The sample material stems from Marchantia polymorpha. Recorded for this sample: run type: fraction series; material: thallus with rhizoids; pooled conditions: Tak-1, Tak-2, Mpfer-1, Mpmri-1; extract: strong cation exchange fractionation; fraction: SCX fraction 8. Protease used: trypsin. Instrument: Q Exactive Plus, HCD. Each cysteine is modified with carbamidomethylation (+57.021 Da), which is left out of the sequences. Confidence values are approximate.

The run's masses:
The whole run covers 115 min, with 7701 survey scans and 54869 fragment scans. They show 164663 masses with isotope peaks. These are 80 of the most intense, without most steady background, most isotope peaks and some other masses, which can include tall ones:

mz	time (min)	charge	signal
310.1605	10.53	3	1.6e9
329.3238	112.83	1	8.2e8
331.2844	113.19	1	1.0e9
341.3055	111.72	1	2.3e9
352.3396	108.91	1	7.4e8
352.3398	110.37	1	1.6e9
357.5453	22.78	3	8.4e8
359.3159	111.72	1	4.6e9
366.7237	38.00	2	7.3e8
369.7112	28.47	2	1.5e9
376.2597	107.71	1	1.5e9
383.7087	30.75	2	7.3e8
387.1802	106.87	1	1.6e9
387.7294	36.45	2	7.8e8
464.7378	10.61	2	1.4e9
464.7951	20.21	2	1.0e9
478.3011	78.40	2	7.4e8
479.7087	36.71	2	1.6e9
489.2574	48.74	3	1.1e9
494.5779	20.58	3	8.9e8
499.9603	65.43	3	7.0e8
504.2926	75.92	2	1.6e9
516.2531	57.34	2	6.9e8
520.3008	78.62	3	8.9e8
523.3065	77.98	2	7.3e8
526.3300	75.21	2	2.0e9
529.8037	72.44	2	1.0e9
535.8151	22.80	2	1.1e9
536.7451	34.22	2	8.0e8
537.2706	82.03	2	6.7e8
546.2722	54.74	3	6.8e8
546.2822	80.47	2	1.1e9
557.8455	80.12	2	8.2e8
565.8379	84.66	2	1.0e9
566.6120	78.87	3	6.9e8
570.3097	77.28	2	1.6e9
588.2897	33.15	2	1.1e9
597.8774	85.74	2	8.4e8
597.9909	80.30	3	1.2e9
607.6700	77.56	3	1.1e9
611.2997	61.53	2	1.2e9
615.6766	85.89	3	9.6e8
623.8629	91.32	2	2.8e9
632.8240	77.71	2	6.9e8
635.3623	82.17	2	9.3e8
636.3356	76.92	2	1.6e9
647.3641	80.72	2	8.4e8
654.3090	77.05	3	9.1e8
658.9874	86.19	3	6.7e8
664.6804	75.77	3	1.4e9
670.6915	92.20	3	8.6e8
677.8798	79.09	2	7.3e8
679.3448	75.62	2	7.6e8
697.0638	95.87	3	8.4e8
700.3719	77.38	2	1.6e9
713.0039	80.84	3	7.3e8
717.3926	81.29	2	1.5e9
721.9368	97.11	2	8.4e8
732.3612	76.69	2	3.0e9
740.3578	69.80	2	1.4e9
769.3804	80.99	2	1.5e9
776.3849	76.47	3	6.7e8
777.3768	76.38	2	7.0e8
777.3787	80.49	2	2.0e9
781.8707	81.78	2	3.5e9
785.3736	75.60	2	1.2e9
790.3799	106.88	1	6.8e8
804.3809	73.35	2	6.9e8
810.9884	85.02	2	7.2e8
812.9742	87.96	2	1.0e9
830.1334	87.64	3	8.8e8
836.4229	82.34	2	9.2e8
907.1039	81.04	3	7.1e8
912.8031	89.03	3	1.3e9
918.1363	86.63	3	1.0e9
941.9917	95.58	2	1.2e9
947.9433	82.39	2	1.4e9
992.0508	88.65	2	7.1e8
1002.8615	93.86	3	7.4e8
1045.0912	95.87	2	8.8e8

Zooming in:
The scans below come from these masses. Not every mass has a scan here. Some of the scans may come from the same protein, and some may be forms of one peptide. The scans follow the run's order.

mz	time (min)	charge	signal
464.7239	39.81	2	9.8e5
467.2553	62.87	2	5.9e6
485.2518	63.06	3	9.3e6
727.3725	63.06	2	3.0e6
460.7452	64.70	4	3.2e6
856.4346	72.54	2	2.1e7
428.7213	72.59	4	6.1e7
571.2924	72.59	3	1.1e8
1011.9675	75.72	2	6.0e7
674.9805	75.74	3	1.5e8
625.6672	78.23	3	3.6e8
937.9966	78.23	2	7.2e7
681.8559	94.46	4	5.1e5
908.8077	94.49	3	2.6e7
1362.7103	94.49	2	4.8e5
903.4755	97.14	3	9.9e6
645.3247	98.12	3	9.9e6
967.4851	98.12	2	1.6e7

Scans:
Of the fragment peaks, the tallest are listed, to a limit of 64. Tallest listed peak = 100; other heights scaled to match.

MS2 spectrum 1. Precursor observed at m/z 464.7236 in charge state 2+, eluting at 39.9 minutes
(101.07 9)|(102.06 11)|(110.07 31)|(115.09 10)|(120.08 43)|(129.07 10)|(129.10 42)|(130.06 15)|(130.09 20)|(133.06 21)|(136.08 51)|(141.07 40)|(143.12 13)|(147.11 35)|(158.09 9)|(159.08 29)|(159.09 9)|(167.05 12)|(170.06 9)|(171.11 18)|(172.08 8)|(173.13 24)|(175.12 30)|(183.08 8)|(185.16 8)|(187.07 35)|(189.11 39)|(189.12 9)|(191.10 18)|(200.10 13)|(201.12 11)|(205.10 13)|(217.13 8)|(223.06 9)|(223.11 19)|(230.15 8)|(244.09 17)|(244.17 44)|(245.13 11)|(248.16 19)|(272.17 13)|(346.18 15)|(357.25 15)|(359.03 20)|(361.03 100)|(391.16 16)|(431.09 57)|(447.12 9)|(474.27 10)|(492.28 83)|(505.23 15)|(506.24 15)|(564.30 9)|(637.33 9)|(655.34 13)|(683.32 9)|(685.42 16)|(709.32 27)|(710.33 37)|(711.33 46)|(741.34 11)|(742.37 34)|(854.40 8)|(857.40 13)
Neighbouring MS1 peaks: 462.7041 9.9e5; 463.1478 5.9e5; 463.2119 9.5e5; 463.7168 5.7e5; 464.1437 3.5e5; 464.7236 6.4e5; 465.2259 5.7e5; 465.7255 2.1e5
Proposed peptides:
* ADSYPFTK (prob. 99%)
Ions assigned: 147.11 y1; 248.16 y2; 492.28 y4; 655.34 y5; 742.37 y6; 857.40 y7; 187.07 b2; 129.10 y1-H2O; 130.09 y1-NH3; 230.15 y2-H2O; 474.27 y4-H2O; 637.33 y5-H2O; 159.08 a2; 346.18 internal PFT; 120.08 immonium F; 136.08 immonium Y

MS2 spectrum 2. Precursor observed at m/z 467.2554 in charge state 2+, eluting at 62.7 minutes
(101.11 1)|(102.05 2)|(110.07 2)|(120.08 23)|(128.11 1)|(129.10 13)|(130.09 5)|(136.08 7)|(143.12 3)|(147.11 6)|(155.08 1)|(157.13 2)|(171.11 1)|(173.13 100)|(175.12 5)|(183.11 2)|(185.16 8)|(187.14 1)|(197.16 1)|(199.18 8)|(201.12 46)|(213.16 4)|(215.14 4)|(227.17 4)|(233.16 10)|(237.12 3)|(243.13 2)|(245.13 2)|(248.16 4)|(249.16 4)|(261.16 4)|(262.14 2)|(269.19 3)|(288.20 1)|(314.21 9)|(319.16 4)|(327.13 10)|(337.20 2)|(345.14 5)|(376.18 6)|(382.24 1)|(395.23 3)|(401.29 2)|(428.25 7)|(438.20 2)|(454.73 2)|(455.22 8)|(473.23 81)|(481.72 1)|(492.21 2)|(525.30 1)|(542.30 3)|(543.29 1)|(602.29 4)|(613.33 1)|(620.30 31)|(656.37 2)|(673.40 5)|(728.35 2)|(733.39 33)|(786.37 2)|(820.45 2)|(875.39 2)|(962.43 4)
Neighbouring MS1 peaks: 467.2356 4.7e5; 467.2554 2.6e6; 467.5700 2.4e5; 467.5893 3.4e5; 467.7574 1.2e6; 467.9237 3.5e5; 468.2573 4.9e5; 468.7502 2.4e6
Proposed peptides:
* SLLFPGGDK (prob. 99%)
Ions assigned: 147.11 y1; 262.14 y2; 319.16 y3; 376.18 y4; 473.23 y5; 237.12 y5++; 620.30 y6; 733.39 y7; 201.12 b2; 314.21 b3; 129.10 y1-H2O; 130.09 y1-NH3; 455.22 y5-H2O; 602.29 y6-H2O; 183.11 b2-H2O; 173.13 a2; 155.08 internal PG; 199.18 internal LL-CO; 227.17 internal LL; 233.16 internal LF-CO; 245.13 internal FP; 261.16 internal LF; 327.13 internal PGGD; 101.11 immonium K; 120.08 immonium F

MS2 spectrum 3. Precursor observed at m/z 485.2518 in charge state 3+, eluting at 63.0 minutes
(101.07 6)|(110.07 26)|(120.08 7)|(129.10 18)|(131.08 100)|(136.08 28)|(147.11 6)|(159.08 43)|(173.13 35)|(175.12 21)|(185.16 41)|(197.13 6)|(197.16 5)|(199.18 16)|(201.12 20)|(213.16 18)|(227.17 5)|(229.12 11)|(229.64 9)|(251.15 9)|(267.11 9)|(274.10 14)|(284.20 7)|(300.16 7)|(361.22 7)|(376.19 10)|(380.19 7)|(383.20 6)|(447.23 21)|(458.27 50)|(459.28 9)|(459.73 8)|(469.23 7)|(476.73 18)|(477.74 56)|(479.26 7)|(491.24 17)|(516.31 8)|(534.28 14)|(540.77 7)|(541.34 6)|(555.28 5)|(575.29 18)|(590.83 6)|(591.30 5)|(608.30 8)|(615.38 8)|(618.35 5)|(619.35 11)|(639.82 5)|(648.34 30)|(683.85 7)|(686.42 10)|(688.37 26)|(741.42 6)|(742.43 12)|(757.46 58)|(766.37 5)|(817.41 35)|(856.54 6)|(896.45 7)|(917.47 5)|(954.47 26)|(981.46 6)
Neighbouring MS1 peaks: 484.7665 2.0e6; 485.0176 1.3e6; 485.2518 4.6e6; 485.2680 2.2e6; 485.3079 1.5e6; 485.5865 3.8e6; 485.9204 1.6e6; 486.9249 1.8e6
Proposed peptides:
* SADLIHELQASNR (prob. 99%)
Ions assigned: 175.12 y1; 376.19 y3; 447.23 y4; 575.29 y5; 688.37 y6; 817.41 y7; 954.47 y8; 477.74 y8++; 534.28 y9++; 590.83 y10++; 648.34 y11++; 683.85 y12++; 159.08 b2; 274.10 b3; 766.37 b7; 469.23 y8-NH3++; 639.82 y11-NH3++; 131.08 a2; 199.18 internal LI-CO; 201.12 internal DL-CO; 227.17 internal LI; 229.12 internal DL; 251.15 internal IH; 267.11 internal HE; 300.16 internal ADL; 380.19 internal IHE; 479.26 internal DLIH; 101.07 immonium Q; 110.07 immonium H

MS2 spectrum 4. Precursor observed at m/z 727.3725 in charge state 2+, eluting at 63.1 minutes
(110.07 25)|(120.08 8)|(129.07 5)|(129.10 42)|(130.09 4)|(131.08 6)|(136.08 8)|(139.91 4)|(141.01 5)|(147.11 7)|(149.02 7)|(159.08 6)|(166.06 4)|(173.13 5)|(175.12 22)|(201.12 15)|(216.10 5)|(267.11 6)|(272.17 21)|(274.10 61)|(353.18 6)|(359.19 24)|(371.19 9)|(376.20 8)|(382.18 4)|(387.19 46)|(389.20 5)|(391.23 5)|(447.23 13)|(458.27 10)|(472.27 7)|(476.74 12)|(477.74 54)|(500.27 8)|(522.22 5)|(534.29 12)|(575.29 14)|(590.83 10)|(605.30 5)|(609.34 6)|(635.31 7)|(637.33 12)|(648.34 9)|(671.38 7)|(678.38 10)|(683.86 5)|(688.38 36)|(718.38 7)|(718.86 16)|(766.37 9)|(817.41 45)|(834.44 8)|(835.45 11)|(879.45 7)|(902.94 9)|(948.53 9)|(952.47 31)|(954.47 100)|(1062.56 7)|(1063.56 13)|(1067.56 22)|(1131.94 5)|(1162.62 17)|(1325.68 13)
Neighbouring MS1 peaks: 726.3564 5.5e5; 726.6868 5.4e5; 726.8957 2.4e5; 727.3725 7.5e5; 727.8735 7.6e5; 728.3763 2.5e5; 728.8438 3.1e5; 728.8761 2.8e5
The same neutral mass as scan 3, in a different charge state and at about the same time. The peaks in common include that scan's y6, y7, y8, y8++, y9++, y10++, y11++ and y12++.
Proposed peptides:
* SADLIHELQASNR (prob. 99%)
Ions assigned: 175.12 y1; 376.20 y3; 447.23 y4; 575.29 y5; 688.38 y6; 817.41 y7; 954.47 y8; 477.74 y8++; 1067.56 y9; 534.29 y9++; 590.83 y10++; 648.34 y11++; 683.86 y12++; 159.08 b2; 274.10 b3; 387.19 b4; 500.27 b5; 637.33 b6; 766.37 b7; 879.45 b8; 1162.62 y10-H2O; 131.08 a2; 359.19 a4; 472.27 a5; 609.34 a6; 718.86 precursor-NH3++; 267.11 internal HE; 353.18 internal ELQ-H2O; 371.19 internal ELQ; 110.07 immonium H

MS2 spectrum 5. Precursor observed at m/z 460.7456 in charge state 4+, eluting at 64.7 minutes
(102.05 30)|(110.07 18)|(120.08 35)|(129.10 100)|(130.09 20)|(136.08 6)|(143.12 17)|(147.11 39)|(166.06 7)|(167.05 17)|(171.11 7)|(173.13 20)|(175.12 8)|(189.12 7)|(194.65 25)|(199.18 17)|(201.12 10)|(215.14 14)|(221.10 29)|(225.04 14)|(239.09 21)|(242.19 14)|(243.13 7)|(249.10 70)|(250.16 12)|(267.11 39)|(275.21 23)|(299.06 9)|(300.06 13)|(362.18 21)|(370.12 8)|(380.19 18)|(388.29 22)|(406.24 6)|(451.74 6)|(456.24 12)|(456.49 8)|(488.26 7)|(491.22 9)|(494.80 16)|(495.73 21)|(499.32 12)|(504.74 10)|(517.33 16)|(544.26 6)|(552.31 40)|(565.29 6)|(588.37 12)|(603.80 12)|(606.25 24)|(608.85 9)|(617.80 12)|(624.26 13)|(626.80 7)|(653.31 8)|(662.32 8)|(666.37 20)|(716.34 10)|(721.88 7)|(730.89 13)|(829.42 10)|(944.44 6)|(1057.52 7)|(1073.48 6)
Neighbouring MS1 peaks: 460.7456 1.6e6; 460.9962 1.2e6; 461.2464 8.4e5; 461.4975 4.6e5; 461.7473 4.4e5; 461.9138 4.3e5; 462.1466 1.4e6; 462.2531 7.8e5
Proposed peptides:
* EHLEDLDRPFAELKK (prob. 99%)
Ions assigned: 147.11 y1; 275.21 y2; 388.29 y3; 194.65 y3++; 517.33 y4; 588.37 y5; 494.80 y8++; 552.31 y9++; 608.85 y10++; 406.24 y10+++; 666.37 y11++; 730.89 y12++; 267.11 b2; 380.19 b3; 624.26 b5; 504.74 b8++; 626.80 b10++; 662.32 b11++; 565.29 b14+++; 129.10 y1-H2O; 130.09 y1-NH3; 499.32 y4-H2O; 250.16 y4-H2O++; 721.88 y12-H2O++; 249.10 b2-H2O; 362.18 b3-H2O; 491.22 b4-H2O; 606.25 b5-H2O; 495.73 b8-H2O++; 544.26 b9-H2O++; 617.80 b10-H2O++; 653.31 b11-H2O++; 102.05 a1; 456.24 precursor-H2O++++; 456.49 precursor-NH3++++; 215.14 internal LE-CO; 242.19 internal LK; 243.13 internal LE; 110.07 immonium H; 120.08 immonium F

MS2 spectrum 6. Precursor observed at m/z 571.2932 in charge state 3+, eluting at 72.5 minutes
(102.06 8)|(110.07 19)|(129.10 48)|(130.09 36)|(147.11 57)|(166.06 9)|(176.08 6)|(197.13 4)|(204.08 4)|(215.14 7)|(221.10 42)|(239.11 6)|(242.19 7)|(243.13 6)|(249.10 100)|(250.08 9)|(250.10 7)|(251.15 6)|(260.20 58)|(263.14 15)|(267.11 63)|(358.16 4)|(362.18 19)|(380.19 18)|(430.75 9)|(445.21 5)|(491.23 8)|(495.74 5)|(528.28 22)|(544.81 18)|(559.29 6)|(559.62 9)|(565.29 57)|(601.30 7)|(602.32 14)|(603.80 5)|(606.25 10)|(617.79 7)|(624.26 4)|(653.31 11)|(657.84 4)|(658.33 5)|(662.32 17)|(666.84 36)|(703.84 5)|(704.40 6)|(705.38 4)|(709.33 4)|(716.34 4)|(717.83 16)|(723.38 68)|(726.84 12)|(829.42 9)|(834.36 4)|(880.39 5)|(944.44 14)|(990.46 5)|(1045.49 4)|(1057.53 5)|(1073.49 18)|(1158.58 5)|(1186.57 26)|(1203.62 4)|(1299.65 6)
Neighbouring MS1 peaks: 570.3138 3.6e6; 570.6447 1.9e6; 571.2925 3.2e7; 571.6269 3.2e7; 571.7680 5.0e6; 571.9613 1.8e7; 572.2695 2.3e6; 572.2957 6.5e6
Relative to scan 5, this peptide measures about 128.10 Da lighter. The peaks in common include that scan's b2, b3, b5, b11++ and y1. Moved by the same mass, divided by the ion's charge: that scan's y3 to 260.20 (y2 here), y8++ to 430.75 (y7++ here), y10++ to 544.81 (y9++ here), y11++ to 602.32 (y10++ here), y12++ to 666.84 (y11++ here).
Proposed peptides:
* EHLEDLDRPFAELK (prob. 99%)
Ions assigned: 147.11 y1; 260.20 y2; 704.40 y6; 430.75 y7++; 544.81 y9++; 602.32 y10++; 666.84 y11++; 723.38 y12++; 528.28 y13+++; 267.11 b2; 380.19 b3; 624.26 b5; 662.32 b11++; 726.84 b12++; 129.10 y1-H2O; 130.09 y1-NH3; 242.19 y2-H2O; 657.84 y11-H2O++; 658.33 y11-NH3++; 249.10 b2-H2O; 362.18 b3-H2O; 491.23 b4-H2O; 606.25 b5-H2O; 834.36 b7-H2O; 990.46 b8-H2O; 495.74 b8-H2O++; 617.79 b10-H2O++; 653.31 b11-H2O++; 717.83 b12-H2O++; 102.06 a1; 239.11 a2; 565.29 precursor-H2O+++; 215.14 internal LE-CO; 243.13 internal LE; 251.15 internal HL; 358.16 internal LED; 445.21 internal PFAE; 110.07 immonium H

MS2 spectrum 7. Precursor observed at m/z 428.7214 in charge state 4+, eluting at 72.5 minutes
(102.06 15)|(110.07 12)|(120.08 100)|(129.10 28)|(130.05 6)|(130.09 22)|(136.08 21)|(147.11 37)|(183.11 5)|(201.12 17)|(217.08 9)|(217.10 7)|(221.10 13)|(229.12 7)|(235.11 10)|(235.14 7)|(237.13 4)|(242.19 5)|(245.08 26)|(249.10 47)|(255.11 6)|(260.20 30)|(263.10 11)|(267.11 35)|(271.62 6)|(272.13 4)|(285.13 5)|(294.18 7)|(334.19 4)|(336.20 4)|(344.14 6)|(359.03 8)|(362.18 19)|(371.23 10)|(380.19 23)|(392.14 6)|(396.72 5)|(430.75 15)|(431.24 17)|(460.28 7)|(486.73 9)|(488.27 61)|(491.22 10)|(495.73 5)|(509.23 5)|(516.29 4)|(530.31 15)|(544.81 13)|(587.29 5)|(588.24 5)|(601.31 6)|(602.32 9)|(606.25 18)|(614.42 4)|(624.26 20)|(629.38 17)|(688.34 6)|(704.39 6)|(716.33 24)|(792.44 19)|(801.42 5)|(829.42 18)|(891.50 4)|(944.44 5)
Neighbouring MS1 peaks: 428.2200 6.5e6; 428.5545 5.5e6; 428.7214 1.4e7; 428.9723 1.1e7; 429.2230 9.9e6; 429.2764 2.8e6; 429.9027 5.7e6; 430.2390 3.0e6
Same neutral mass as scan 6, in a different charge state and at about the same time. The peaks in common include that scan's b3, b5, y1, y2, y6, y7++, y9++ and y10++.
Proposed peptides:
* EHLEDLDRPFAELK (prob. 99%)
Ions assigned: 147.11 y1; 260.20 y2; 460.28 y4; 704.39 y6; 430.75 y7++; 488.27 y8++; 544.81 y9++; 602.32 y10++; 267.11 b2; 380.19 b3; 509.23 b4; 624.26 b5; 129.10 y1-H2O; 130.09 y1-NH3; 242.19 y2-H2O; 371.23 y3-H2O; 249.10 b2-H2O; 362.18 b3-H2O; 491.22 b4-H2O; 606.25 b5-H2O; 495.73 b8-H2O++; 102.06 a1; 201.12 internal DL-CO; 229.12 internal DL; 245.08 internal ED; 272.13 internal DR; 344.14 internal DLD; 110.07 immonium H; 120.08 immonium F
Looks chimeric with: FDEVYVVHFK [z=3] - 263.10 b2; 294.18 y2; 392.14 b3; 431.24 y3; 530.31 y4; 629.38 y5; 792.44 y6

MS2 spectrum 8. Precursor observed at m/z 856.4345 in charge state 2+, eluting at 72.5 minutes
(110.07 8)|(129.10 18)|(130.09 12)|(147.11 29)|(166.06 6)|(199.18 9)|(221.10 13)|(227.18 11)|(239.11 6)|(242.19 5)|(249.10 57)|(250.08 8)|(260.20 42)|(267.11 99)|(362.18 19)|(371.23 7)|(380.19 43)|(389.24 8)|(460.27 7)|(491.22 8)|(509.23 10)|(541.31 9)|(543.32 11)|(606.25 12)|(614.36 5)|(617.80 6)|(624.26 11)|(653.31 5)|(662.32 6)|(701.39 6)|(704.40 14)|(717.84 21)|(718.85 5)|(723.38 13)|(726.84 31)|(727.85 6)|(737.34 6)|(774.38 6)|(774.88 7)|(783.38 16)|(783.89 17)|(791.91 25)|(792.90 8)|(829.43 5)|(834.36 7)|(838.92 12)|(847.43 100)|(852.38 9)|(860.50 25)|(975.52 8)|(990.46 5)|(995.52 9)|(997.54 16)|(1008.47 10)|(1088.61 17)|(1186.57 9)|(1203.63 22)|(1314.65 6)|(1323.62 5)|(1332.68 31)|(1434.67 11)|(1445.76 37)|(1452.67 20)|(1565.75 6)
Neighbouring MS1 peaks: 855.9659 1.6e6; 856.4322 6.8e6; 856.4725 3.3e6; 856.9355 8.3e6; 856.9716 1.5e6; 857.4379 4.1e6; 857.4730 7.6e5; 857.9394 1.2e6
Same neutral mass as scan 7, at another charge and at about the same time. Shared peaks include that scan's b2, b3, b4, b5, y1, y2, y4 and y6.
Proposed peptides:
* EHLEDLDRPFAELK (prob. 99%)
Ions assigned: 147.11 y1; 260.20 y2; 389.24 y3; 460.27 y4; 704.40 y6; 860.50 y7; 975.52 y8; 1088.61 y9; 1203.63 y10; 1332.68 y11; 1445.76 y12; 723.38 y12++; 791.91 y13++; 267.11 b2; 380.19 b3; 509.23 b4; 624.26 b5; 737.34 b6; 852.38 b7; 1008.47 b8; 1323.62 b11; 662.32 b11++; 1452.67 b12; 726.84 b12++; 1565.75 b13; 783.38 b13++; 129.10 y1-H2O; 130.09 y1-NH3; 242.19 y2-H2O; 371.23 y3-H2O; 1314.65 y11-H2O; 249.10 b2-H2O; 362.18 b3-H2O; 491.22 b4-H2O; 606.25 b5-H2O; 834.36 b7-H2O; 990.46 b8-H2O; 617.80 b10-H2O++; 653.31 b11-H2O++; 1434.67 b12-H2O; 717.84 b12-H2O++; 774.38 b13-H2O++; 239.11 a2; 847.43 precursor-H2O++; 110.07 immonium H; 774.88 b13-H2O++ M+1; 783.89 b13++ M+1

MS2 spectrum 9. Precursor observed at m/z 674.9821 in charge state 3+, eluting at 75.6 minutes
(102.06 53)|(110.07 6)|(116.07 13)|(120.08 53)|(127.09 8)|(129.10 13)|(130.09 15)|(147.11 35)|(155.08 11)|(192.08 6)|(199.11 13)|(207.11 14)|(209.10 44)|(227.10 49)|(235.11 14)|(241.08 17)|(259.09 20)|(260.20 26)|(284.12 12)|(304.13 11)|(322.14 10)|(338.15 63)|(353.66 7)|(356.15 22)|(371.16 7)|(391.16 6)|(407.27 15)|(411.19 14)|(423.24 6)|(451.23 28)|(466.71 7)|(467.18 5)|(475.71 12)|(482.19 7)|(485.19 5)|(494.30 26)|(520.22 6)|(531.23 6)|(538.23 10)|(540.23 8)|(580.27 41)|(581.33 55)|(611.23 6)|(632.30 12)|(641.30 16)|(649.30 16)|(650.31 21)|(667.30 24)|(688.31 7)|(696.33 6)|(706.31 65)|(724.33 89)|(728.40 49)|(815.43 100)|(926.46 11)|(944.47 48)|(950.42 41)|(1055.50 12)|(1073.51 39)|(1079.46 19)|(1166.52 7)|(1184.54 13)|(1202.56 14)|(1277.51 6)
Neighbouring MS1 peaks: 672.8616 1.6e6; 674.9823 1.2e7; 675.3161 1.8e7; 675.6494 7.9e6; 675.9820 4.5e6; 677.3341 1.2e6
Proposed peptides:
* AHEIESGPEEESFSSFIK (prob. 99%)
Ions assigned: 147.11 y1; 260.20 y2; 407.27 y3; 494.30 y4; 581.33 y5; 728.40 y6; 815.43 y7; 944.47 y8; 1073.51 y9; 1202.56 y10; 650.31 y11++; 209.10 b2; 338.15 b3; 451.23 b4; 580.27 b5; 667.30 b6; 724.33 b7; 411.19 b8++; 950.42 b9; 475.71 b9++; 1079.46 b10; 540.23 b10++; 129.10 y1-H2O; 130.09 y1-NH3; 926.46 y8-H2O; 1055.50 y9-H2O; 1184.54 y10-H2O; 641.30 y11-H2O++; 649.30 b6-H2O; 706.31 b7-H2O; 353.66 b7-H2O++; 466.71 b9-H2O++; 531.23 b10-H2O++; 423.24 a4; 696.33 a7; 127.09 internal GP-CO; 155.08 internal GP; 199.11 internal PE-CO; 207.11 internal SF-CO; 227.10 internal PE; 235.11 internal SF; 241.08 internal EE-H2O; 259.09 internal EE; 284.12 internal GPE; 304.13 internal SFS-H2O; 322.14 internal SFS; 356.15 internal PEE; 371.16 internal ESGP; 485.19 internal PEEE; 102.06 immonium E; 110.07 immonium H; 120.08 immonium F

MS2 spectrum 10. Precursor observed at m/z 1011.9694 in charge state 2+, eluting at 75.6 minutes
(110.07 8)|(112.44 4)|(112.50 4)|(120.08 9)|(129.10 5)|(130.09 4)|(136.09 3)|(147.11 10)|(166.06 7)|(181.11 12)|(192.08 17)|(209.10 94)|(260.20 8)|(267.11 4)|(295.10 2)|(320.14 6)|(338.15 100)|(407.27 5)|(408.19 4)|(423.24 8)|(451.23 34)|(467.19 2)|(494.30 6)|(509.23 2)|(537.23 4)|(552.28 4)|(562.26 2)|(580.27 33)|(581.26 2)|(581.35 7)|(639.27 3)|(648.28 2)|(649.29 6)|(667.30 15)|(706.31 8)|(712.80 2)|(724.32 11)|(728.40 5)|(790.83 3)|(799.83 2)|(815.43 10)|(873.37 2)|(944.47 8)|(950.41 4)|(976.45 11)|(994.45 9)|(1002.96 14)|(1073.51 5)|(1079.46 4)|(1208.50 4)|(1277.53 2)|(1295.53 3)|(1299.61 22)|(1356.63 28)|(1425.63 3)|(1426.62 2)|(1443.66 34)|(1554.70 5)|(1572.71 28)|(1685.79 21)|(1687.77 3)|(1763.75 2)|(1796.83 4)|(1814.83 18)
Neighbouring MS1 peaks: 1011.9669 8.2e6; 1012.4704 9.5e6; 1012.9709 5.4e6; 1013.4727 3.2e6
The same neutral mass as scan 9, at another charge and at about the same time. Shared peaks include scan 9's y1, y2, y3, y4, y6, y7, y8 and y9.
Proposed peptides:
* AHEIESGPEEESFSSFIK (prob. 99%)
Ions assigned: 147.11 y1; 260.20 y2; 407.27 y3; 494.30 y4; 728.40 y6; 815.43 y7; 944.47 y8; 1073.51 y9; 1299.61 y11; 1356.63 y12; 1443.66 y13; 1572.71 y14; 1685.79 y15; 1814.83 y16; 976.45 y17++; 209.10 b2; 338.15 b3; 451.23 b4; 580.27 b5; 667.30 b6; 724.32 b7; 950.41 b9; 1079.46 b10; 1208.50 b11; 1295.53 b12; 648.28 b12++; 1763.75 b16; 129.10 y1-H2O; 130.09 y1-NH3; 1554.70 y14-H2O; 1796.83 y16-H2O; 320.14 b3-H2O; 562.26 b5-H2O; 649.29 b6-H2O; 706.31 b7-H2O; 1277.53 b12-H2O; 639.27 b12-H2O++; 712.80 b13-H2O++; 799.83 b15-H2O++; 873.37 b16-H2O++; 181.11 a2; 423.24 a4; 552.28 a5; 1002.96 precursor-H2O++; 267.11 internal HE; 509.23 internal HEIE; 110.07 immonium H; 120.08 immonium F

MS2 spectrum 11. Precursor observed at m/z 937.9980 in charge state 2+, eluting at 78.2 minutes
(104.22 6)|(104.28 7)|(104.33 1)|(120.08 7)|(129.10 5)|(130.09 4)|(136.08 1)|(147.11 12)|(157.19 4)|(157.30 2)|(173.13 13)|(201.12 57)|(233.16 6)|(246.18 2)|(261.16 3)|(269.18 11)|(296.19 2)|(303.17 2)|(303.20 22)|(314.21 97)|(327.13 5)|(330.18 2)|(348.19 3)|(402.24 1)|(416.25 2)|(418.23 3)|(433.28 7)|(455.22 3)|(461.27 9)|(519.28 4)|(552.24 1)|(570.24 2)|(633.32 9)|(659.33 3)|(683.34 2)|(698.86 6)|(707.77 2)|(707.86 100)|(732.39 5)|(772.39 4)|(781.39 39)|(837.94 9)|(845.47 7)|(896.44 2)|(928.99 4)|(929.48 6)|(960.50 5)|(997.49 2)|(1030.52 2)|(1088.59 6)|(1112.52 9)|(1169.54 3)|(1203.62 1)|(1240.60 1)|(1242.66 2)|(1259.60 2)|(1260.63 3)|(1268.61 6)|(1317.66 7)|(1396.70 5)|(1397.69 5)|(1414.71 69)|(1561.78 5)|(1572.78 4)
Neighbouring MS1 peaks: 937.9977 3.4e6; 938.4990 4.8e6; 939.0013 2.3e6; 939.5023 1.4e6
Against scan 2, this peptide measures about 941.49 Da heavier. The peaks in common include scan 2's b2, b3 and y1. Shifted by that mass, divided by the ion's charge: that scan's y2 to 1203.62 (y11 here), y3 to 1260.63 (y12 here), y4 to 1317.66 (y13 here), y5 to 1414.71 (y14 here), y5++ to 707.86 (y14++ here).
Proposed peptides:
* SLLFPGGDKDLVNTDGVK (prob. 99%)
Ions assigned: 147.11 y1; 246.18 y2; 303.20 y3; 418.23 y4; 519.28 y5; 633.32 y6; 732.39 y7; 845.47 y8; 960.50 y9; 1088.59 y10; 1203.62 y11; 1260.63 y12; 1317.66 y13; 659.33 y13++; 1414.71 y14; 707.86 y14++; 1561.78 y15; 781.39 y15++; 837.94 y16++; 201.12 b2; 314.21 b3; 461.27 b4; 1030.52 b10; 1242.66 b12; 1572.78 b15; 129.10 y1-H2O; 130.09 y1-NH3; 1396.70 y14-H2O; 1397.69 y14-NH3; 698.86 y14-H2O++; 772.39 y15-H2O++; 296.19 b3-H2O; 173.13 a2; 433.28 a4; 928.99 precursor-H2O++; 929.48 precursor-NH3++; 233.16 internal LF-CO; 261.16 internal LF; 327.13 internal PGGD; 455.22 internal PGGDK; 120.08 immonium F

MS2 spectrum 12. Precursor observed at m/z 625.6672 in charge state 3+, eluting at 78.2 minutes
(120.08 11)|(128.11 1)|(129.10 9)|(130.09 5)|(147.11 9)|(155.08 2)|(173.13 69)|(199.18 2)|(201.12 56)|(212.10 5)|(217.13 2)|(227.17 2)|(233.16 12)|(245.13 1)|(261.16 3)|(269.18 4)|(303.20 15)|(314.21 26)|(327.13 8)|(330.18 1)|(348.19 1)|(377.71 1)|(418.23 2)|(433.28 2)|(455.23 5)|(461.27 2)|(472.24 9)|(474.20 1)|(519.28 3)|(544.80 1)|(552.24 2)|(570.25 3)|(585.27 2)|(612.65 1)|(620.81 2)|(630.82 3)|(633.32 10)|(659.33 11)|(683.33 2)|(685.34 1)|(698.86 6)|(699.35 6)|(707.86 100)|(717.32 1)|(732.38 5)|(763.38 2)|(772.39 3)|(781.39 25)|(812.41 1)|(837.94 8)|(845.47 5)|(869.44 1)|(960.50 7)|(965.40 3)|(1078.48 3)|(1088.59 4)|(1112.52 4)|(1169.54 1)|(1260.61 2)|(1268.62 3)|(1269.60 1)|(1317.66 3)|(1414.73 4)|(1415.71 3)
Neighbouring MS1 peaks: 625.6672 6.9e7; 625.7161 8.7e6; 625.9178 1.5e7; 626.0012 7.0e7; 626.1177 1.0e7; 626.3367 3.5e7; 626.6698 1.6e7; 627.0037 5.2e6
Same neutral mass as scan 11, in a different charge state and at about the same time. Recurring here: that scan's y8, y9, y10, y13, y13++, y14++, y15++ and y16++.
Proposed peptides:
* SLLFPGGDKDLVNTDGVK (prob. 99%)
Ions assigned: 147.11 y1; 303.20 y3; 418.23 y4; 519.28 y5; 633.32 y6; 732.38 y7; 845.47 y8; 960.50 y9; 1088.59 y10; 544.80 y10++; 630.82 y12++; 1317.66 y13; 659.33 y13++; 707.86 y14++; 781.39 y15++; 837.94 y16++; 201.12 b2; 314.21 b3; 461.27 b4; 129.10 y1-H2O; 130.09 y1-NH3; 472.24 y9-NH3++; 698.86 y14-H2O++; 772.39 y15-H2O++; 173.13 a2; 433.28 a4; 155.08 internal PG; 199.18 internal LL-CO; 212.10 internal PGG; 217.13 internal FP-CO; 227.17 internal LL; 233.16 internal LF-CO; 245.13 internal FP; 261.16 internal LF; 327.13 internal PGGD; 455.23 internal PGGDK; 570.25 internal PGGDKD; 120.08 immonium F; 699.35 y14-H2O++ M+1

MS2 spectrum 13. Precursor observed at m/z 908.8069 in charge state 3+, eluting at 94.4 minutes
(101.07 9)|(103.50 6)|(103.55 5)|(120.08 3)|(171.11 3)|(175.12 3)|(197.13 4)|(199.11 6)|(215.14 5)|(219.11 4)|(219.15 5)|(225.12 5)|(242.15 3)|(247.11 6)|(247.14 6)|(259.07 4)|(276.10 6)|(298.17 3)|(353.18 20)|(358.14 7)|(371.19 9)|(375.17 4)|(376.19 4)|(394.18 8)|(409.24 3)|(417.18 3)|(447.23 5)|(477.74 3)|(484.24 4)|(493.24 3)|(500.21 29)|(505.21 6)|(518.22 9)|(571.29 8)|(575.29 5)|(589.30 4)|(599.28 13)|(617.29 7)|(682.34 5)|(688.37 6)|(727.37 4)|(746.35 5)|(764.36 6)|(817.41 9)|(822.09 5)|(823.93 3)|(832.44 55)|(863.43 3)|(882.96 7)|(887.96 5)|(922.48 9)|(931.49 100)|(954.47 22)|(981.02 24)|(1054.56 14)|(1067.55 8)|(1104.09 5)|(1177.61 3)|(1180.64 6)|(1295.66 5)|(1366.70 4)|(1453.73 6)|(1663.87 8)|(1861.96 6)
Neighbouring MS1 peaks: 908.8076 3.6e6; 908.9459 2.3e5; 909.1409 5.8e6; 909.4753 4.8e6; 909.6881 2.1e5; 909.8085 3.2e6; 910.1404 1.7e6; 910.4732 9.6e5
Relative to scan 3, this peptide measures about 1270.67 Da heavier. The peaks in common include scan 3's y1, y3, y4, y5, y6, y7, y8 and y8++.
Proposed peptides:
* ELQM[+15.9949]VFVPTPLSADLIHELQASNR (prob. 99%)
Ions assigned: 175.12 y1; 376.19 y3; 447.23 y4; 575.29 y5; 688.37 y6; 817.41 y7; 954.47 y8; 477.74 y8++; 1067.55 y9; 1180.64 y10; 1295.66 y11; 1366.70 y12; 1453.73 y13; 727.37 y13++; 1663.87 y15; 832.44 y15++; 882.96 y16++; 1861.96 y17; 931.49 y17++; 981.02 y18++; 1054.56 y19++; 1104.09 y20++; 1177.61 y21++; 371.19 b3; 518.22 b4; 617.29 b5; 764.36 b6; 863.43 b7; 823.93 y15-NH3++; 922.48 y17-H2O++; 225.12 b2-H2O; 353.18 b3-H2O; 500.21 b4-H2O; 599.28 b5-H2O; 746.35 b6-H2O; 215.14 a2; 589.30 a5; 171.11 internal PT-CO; 197.13 internal VP; 199.11 internal PT; 219.11 internal M[+15.9949]V-CO; 219.15 internal VF-CO; 242.15 internal LQ; 247.11 internal M[+15.9949]V; 247.14 internal VF; 276.10 internal QM[+15.9949]; 298.17 internal VPT; 375.17 internal QM[+15.9949]V; 394.18 internal M[+15.9949]VF; 409.24 internal PTPL; 484.24 internal PLSAD; 493.24 internal M[+15.9949]VFV; 101.07 immonium Q; 120.08 immonium F

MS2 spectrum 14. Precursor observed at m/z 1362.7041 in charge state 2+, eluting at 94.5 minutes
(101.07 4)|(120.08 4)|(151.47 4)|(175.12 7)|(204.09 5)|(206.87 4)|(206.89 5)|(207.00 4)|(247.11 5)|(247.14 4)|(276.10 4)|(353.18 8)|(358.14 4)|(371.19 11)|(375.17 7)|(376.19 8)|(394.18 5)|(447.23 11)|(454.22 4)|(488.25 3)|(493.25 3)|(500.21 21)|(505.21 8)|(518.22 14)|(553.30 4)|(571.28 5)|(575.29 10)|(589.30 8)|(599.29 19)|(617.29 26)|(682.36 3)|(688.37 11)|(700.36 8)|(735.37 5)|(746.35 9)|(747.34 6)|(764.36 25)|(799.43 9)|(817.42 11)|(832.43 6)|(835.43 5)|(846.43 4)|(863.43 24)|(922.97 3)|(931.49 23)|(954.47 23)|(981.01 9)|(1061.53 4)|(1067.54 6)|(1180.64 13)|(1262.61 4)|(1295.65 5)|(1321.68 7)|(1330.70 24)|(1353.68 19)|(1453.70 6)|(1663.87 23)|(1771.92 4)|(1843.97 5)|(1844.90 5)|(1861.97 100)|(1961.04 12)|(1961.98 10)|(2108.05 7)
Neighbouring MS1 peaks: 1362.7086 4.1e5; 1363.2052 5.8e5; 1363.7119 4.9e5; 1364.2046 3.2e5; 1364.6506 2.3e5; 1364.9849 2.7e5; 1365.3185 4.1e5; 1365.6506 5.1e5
Same neutral mass as scan 13, at another charge and at about the same time. Recurring here: scan 13's y9, y10, y11, y15, y15++, y17, y17++ and y18++.
Proposed peptides:
* ELQM[+15.9949]VFVPTPLSADLIHELQASNR (prob. 99%)
Ions assigned: 175.12 y1; 376.19 y3; 447.23 y4; 575.29 y5; 688.37 y6; 817.42 y7; 954.47 y8; 1067.54 y9; 1180.64 y10; 1295.65 y11; 1663.87 y15; 832.43 y15++; 1861.97 y17; 931.49 y17++; 1961.04 y18; 981.01 y18++; 371.19 b3; 518.22 b4; 617.29 b5; 764.36 b6; 863.43 b7; 1061.53 b9; 1843.97 y17-H2O; 922.97 y17-NH3++; 353.18 b3-H2O; 454.22 b4-CH4SO; 500.21 b4-H2O; 553.30 b5-CH4SO; 599.29 b5-H2O; 700.36 b6-CH4SO; 746.35 b6-H2O; 747.34 b6-NH3; 799.43 b7-CH4SO; 589.30 a5; 835.43 a7; 1330.70 precursor-CH4SO++; 1353.68 precursor-H2O++; 247.11 internal M[+15.9949]V; 247.14 internal VF; 276.10 internal QM[+15.9949]; 375.17 internal QM[+15.9949]V; 394.18 internal M[+15.9949]VF; 488.25 internal LQM[+15.9949]V; 493.25 internal M[+15.9949]VFV; 101.07 immonium Q; 120.08 immonium F

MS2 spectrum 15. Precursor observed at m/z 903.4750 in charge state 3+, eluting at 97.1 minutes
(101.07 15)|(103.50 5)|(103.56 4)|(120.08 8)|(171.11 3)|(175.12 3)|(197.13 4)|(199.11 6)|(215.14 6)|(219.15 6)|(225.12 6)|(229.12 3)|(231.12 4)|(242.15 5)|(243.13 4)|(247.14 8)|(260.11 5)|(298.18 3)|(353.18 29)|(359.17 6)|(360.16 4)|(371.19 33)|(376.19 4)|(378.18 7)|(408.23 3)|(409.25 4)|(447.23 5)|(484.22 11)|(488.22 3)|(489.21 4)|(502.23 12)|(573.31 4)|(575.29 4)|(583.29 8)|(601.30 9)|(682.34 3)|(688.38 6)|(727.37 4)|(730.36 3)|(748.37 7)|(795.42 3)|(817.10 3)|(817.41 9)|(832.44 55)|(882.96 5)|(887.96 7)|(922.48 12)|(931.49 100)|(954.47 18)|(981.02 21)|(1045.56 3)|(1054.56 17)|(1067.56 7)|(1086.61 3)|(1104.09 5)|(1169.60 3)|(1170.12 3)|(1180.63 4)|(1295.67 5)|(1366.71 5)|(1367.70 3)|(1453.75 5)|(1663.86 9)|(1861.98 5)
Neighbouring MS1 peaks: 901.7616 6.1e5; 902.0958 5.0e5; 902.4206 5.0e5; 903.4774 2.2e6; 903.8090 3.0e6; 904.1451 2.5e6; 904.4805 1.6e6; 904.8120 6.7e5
Relative to scan 14, this peptide measures about 15.99 Da lighter. The peaks in common include scan 14's y9, y10, y11, y15, y15++, y17, y17++ and y18++. Shifted by that mass: that scan's b4 to 502.23, b5 to 601.30, b6 to 748.37.
Proposed peptides:
* ELQMVFVPTPLSADLIHELQASNR (prob. 99%)
Ions assigned: 175.12 y1; 376.19 y3; 447.23 y4; 575.29 y5; 688.38 y6; 817.41 y7; 954.47 y8; 1067.56 y9; 1180.63 y10; 1295.67 y11; 1366.71 y12; 1453.75 y13; 727.37 y13++; 1663.86 y15; 832.44 y15++; 882.96 y16++; 1861.98 y17; 931.49 y17++; 981.02 y18++; 1054.56 y19++; 1104.09 y20++; 1169.60 y21++; 243.13 b2; 371.19 b3; 502.23 b4; 601.30 b5; 748.37 b6; 922.48 y17-H2O++; 225.12 b2-H2O; 353.18 b3-H2O; 484.22 b4-H2O; 583.29 b5-H2O; 730.36 b6-H2O; 215.14 a2; 573.31 a5; 171.11 internal PT-CO; 197.13 internal VP; 199.11 internal PT; 219.15 internal VF-CO; 229.12 internal DL; 231.12 internal MV; 242.15 internal LQ; 247.14 internal VF; 260.11 internal QM; 298.18 internal VPT; 359.17 internal QMV; 378.18 internal MVF; 409.25 internal PTPL; 101.07 immonium Q; 120.08 immonium F

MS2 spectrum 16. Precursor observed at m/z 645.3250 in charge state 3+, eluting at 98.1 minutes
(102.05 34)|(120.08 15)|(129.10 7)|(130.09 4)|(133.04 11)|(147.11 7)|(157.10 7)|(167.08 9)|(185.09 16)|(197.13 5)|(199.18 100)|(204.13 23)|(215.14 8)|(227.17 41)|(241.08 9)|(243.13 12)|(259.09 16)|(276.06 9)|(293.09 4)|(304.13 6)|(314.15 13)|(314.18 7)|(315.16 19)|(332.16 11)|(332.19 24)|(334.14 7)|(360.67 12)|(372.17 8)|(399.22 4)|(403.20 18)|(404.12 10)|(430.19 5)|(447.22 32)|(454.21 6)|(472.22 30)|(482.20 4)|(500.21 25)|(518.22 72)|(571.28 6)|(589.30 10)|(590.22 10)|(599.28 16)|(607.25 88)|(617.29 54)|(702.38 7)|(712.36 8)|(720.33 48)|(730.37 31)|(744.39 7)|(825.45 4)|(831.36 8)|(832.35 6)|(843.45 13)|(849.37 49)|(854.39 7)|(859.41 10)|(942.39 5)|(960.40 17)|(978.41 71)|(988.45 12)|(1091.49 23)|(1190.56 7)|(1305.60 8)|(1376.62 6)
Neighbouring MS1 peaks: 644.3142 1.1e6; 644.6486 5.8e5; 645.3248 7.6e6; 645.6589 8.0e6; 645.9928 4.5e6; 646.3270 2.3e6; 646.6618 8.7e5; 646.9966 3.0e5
Proposed peptides:
* LLPSFADVIEEICDQGK (prob. 99%)
Ions assigned: 147.11 y1; 204.13 y2; 332.19 y3; 447.22 y4; 607.25 y5; 304.13 y5++; 720.33 y6; 360.67 y6++; 849.37 y7; 978.41 y8; 1091.49 y9; 1190.56 y10; 1305.60 y11; 1376.62 y12; 854.39 y15++; 227.17 b2; 744.39 b7; 843.45 b8; 129.10 y1-H2O; 130.09 y1-NH3; 314.18 y3-H2O; 315.16 y3-NH3; 430.19 y4-NH3; 590.22 y5-NH3; 831.36 y7-H2O; 832.35 y7-NH3; 960.40 y8-H2O; 825.45 b8-H2O; 199.18 a2; 157.10 internal PS-CO; 167.08 internal PS-H2O; 185.09 internal PS; 215.14 internal IE-CO; 241.08 internal EE-H2O; 243.13 internal IE; 259.09 internal EE; 276.06 internal CD; 314.15 internal PSF-H2O; 332.16 internal PSF; 334.14 internal FAD; 372.17 internal IEE; 399.22 internal ADVI; 403.20 internal PSFA; 404.12 internal CDQ; 518.22 internal PSFAD; 617.29 internal PSFADV; 102.05 immonium E; 120.08 immonium F; 133.04 immonium C(cam)

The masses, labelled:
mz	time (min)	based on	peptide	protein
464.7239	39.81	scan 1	ADSYPFTK	protein-disulfide reductase (A0AAF6B2V3)
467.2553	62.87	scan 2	SLLFPGGDK	protein-disulfide reductase (A0AAF6B2V3)
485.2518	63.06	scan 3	SADLIHELQASNR	protein-disulfide reductase (A0AAF6B2V3)
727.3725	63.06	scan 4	SADLIHELQASNR	protein-disulfide reductase (A0AAF6B2V3)
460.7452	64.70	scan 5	EHLEDLDRPFAELKK	protein-disulfide reductase (A0AAF6B2V3)
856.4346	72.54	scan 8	EHLEDLDRPFAELK	protein-disulfide reductase (A0AAF6B2V3)
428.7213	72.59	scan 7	EHLEDLDRPFAELK	protein-disulfide reductase (A0AAF6B2V3)
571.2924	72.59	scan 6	EHLEDLDRPFAELK	protein-disulfide reductase (A0AAF6B2V3)
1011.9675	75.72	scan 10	AHEIESGPEEESFSSFIK	protein-disulfide reductase (A0AAF6B2V3)
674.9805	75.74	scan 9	AHEIESGPEEESFSSFIK	protein-disulfide reductase (A0AAF6B2V3)
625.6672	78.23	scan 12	SLLFPGGDKDLVNTDGVK	protein-disulfide reductase (A0AAF6B2V3)
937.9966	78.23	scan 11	SLLFPGGDKDLVNTDGVK	protein-disulfide reductase (A0AAF6B2V3)
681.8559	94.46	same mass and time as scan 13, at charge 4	ELQM[+15.9949]VFVPTPLSADLIHELQASNR	protein-disulfide reductase (A0AAF6B2V3)
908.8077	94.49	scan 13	ELQM[+15.9949]VFVPTPLSADLIHELQASNR	protein-disulfide reductase (A0AAF6B2V3)
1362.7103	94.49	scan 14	ELQM[+15.9949]VFVPTPLSADLIHELQASNR	protein-disulfide reductase (A0AAF6B2V3)
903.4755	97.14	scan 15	ELQMVFVPTPLSADLIHELQASNR	protein-disulfide reductase (A0AAF6B2V3)
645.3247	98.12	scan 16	LLPSFADVIEEICDQGK	protein-disulfide reductase (A0AAF6B2V3)
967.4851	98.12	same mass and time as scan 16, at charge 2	LLPSFADVIEEICDQGK	protein-disulfide reductase (A0AAF6B2V3)

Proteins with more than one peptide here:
- Scans 1, 2, 3, 4, 5, 6, 7, 8, 9, 10, 11, 12, 13, 14, 15 and 16: 9 peptides of protein-disulfide reductase (Mp_3g20240, A0AAF6B2V3). These scans cover residues 15-32, 60-118 and 174-196 of its 632 residues.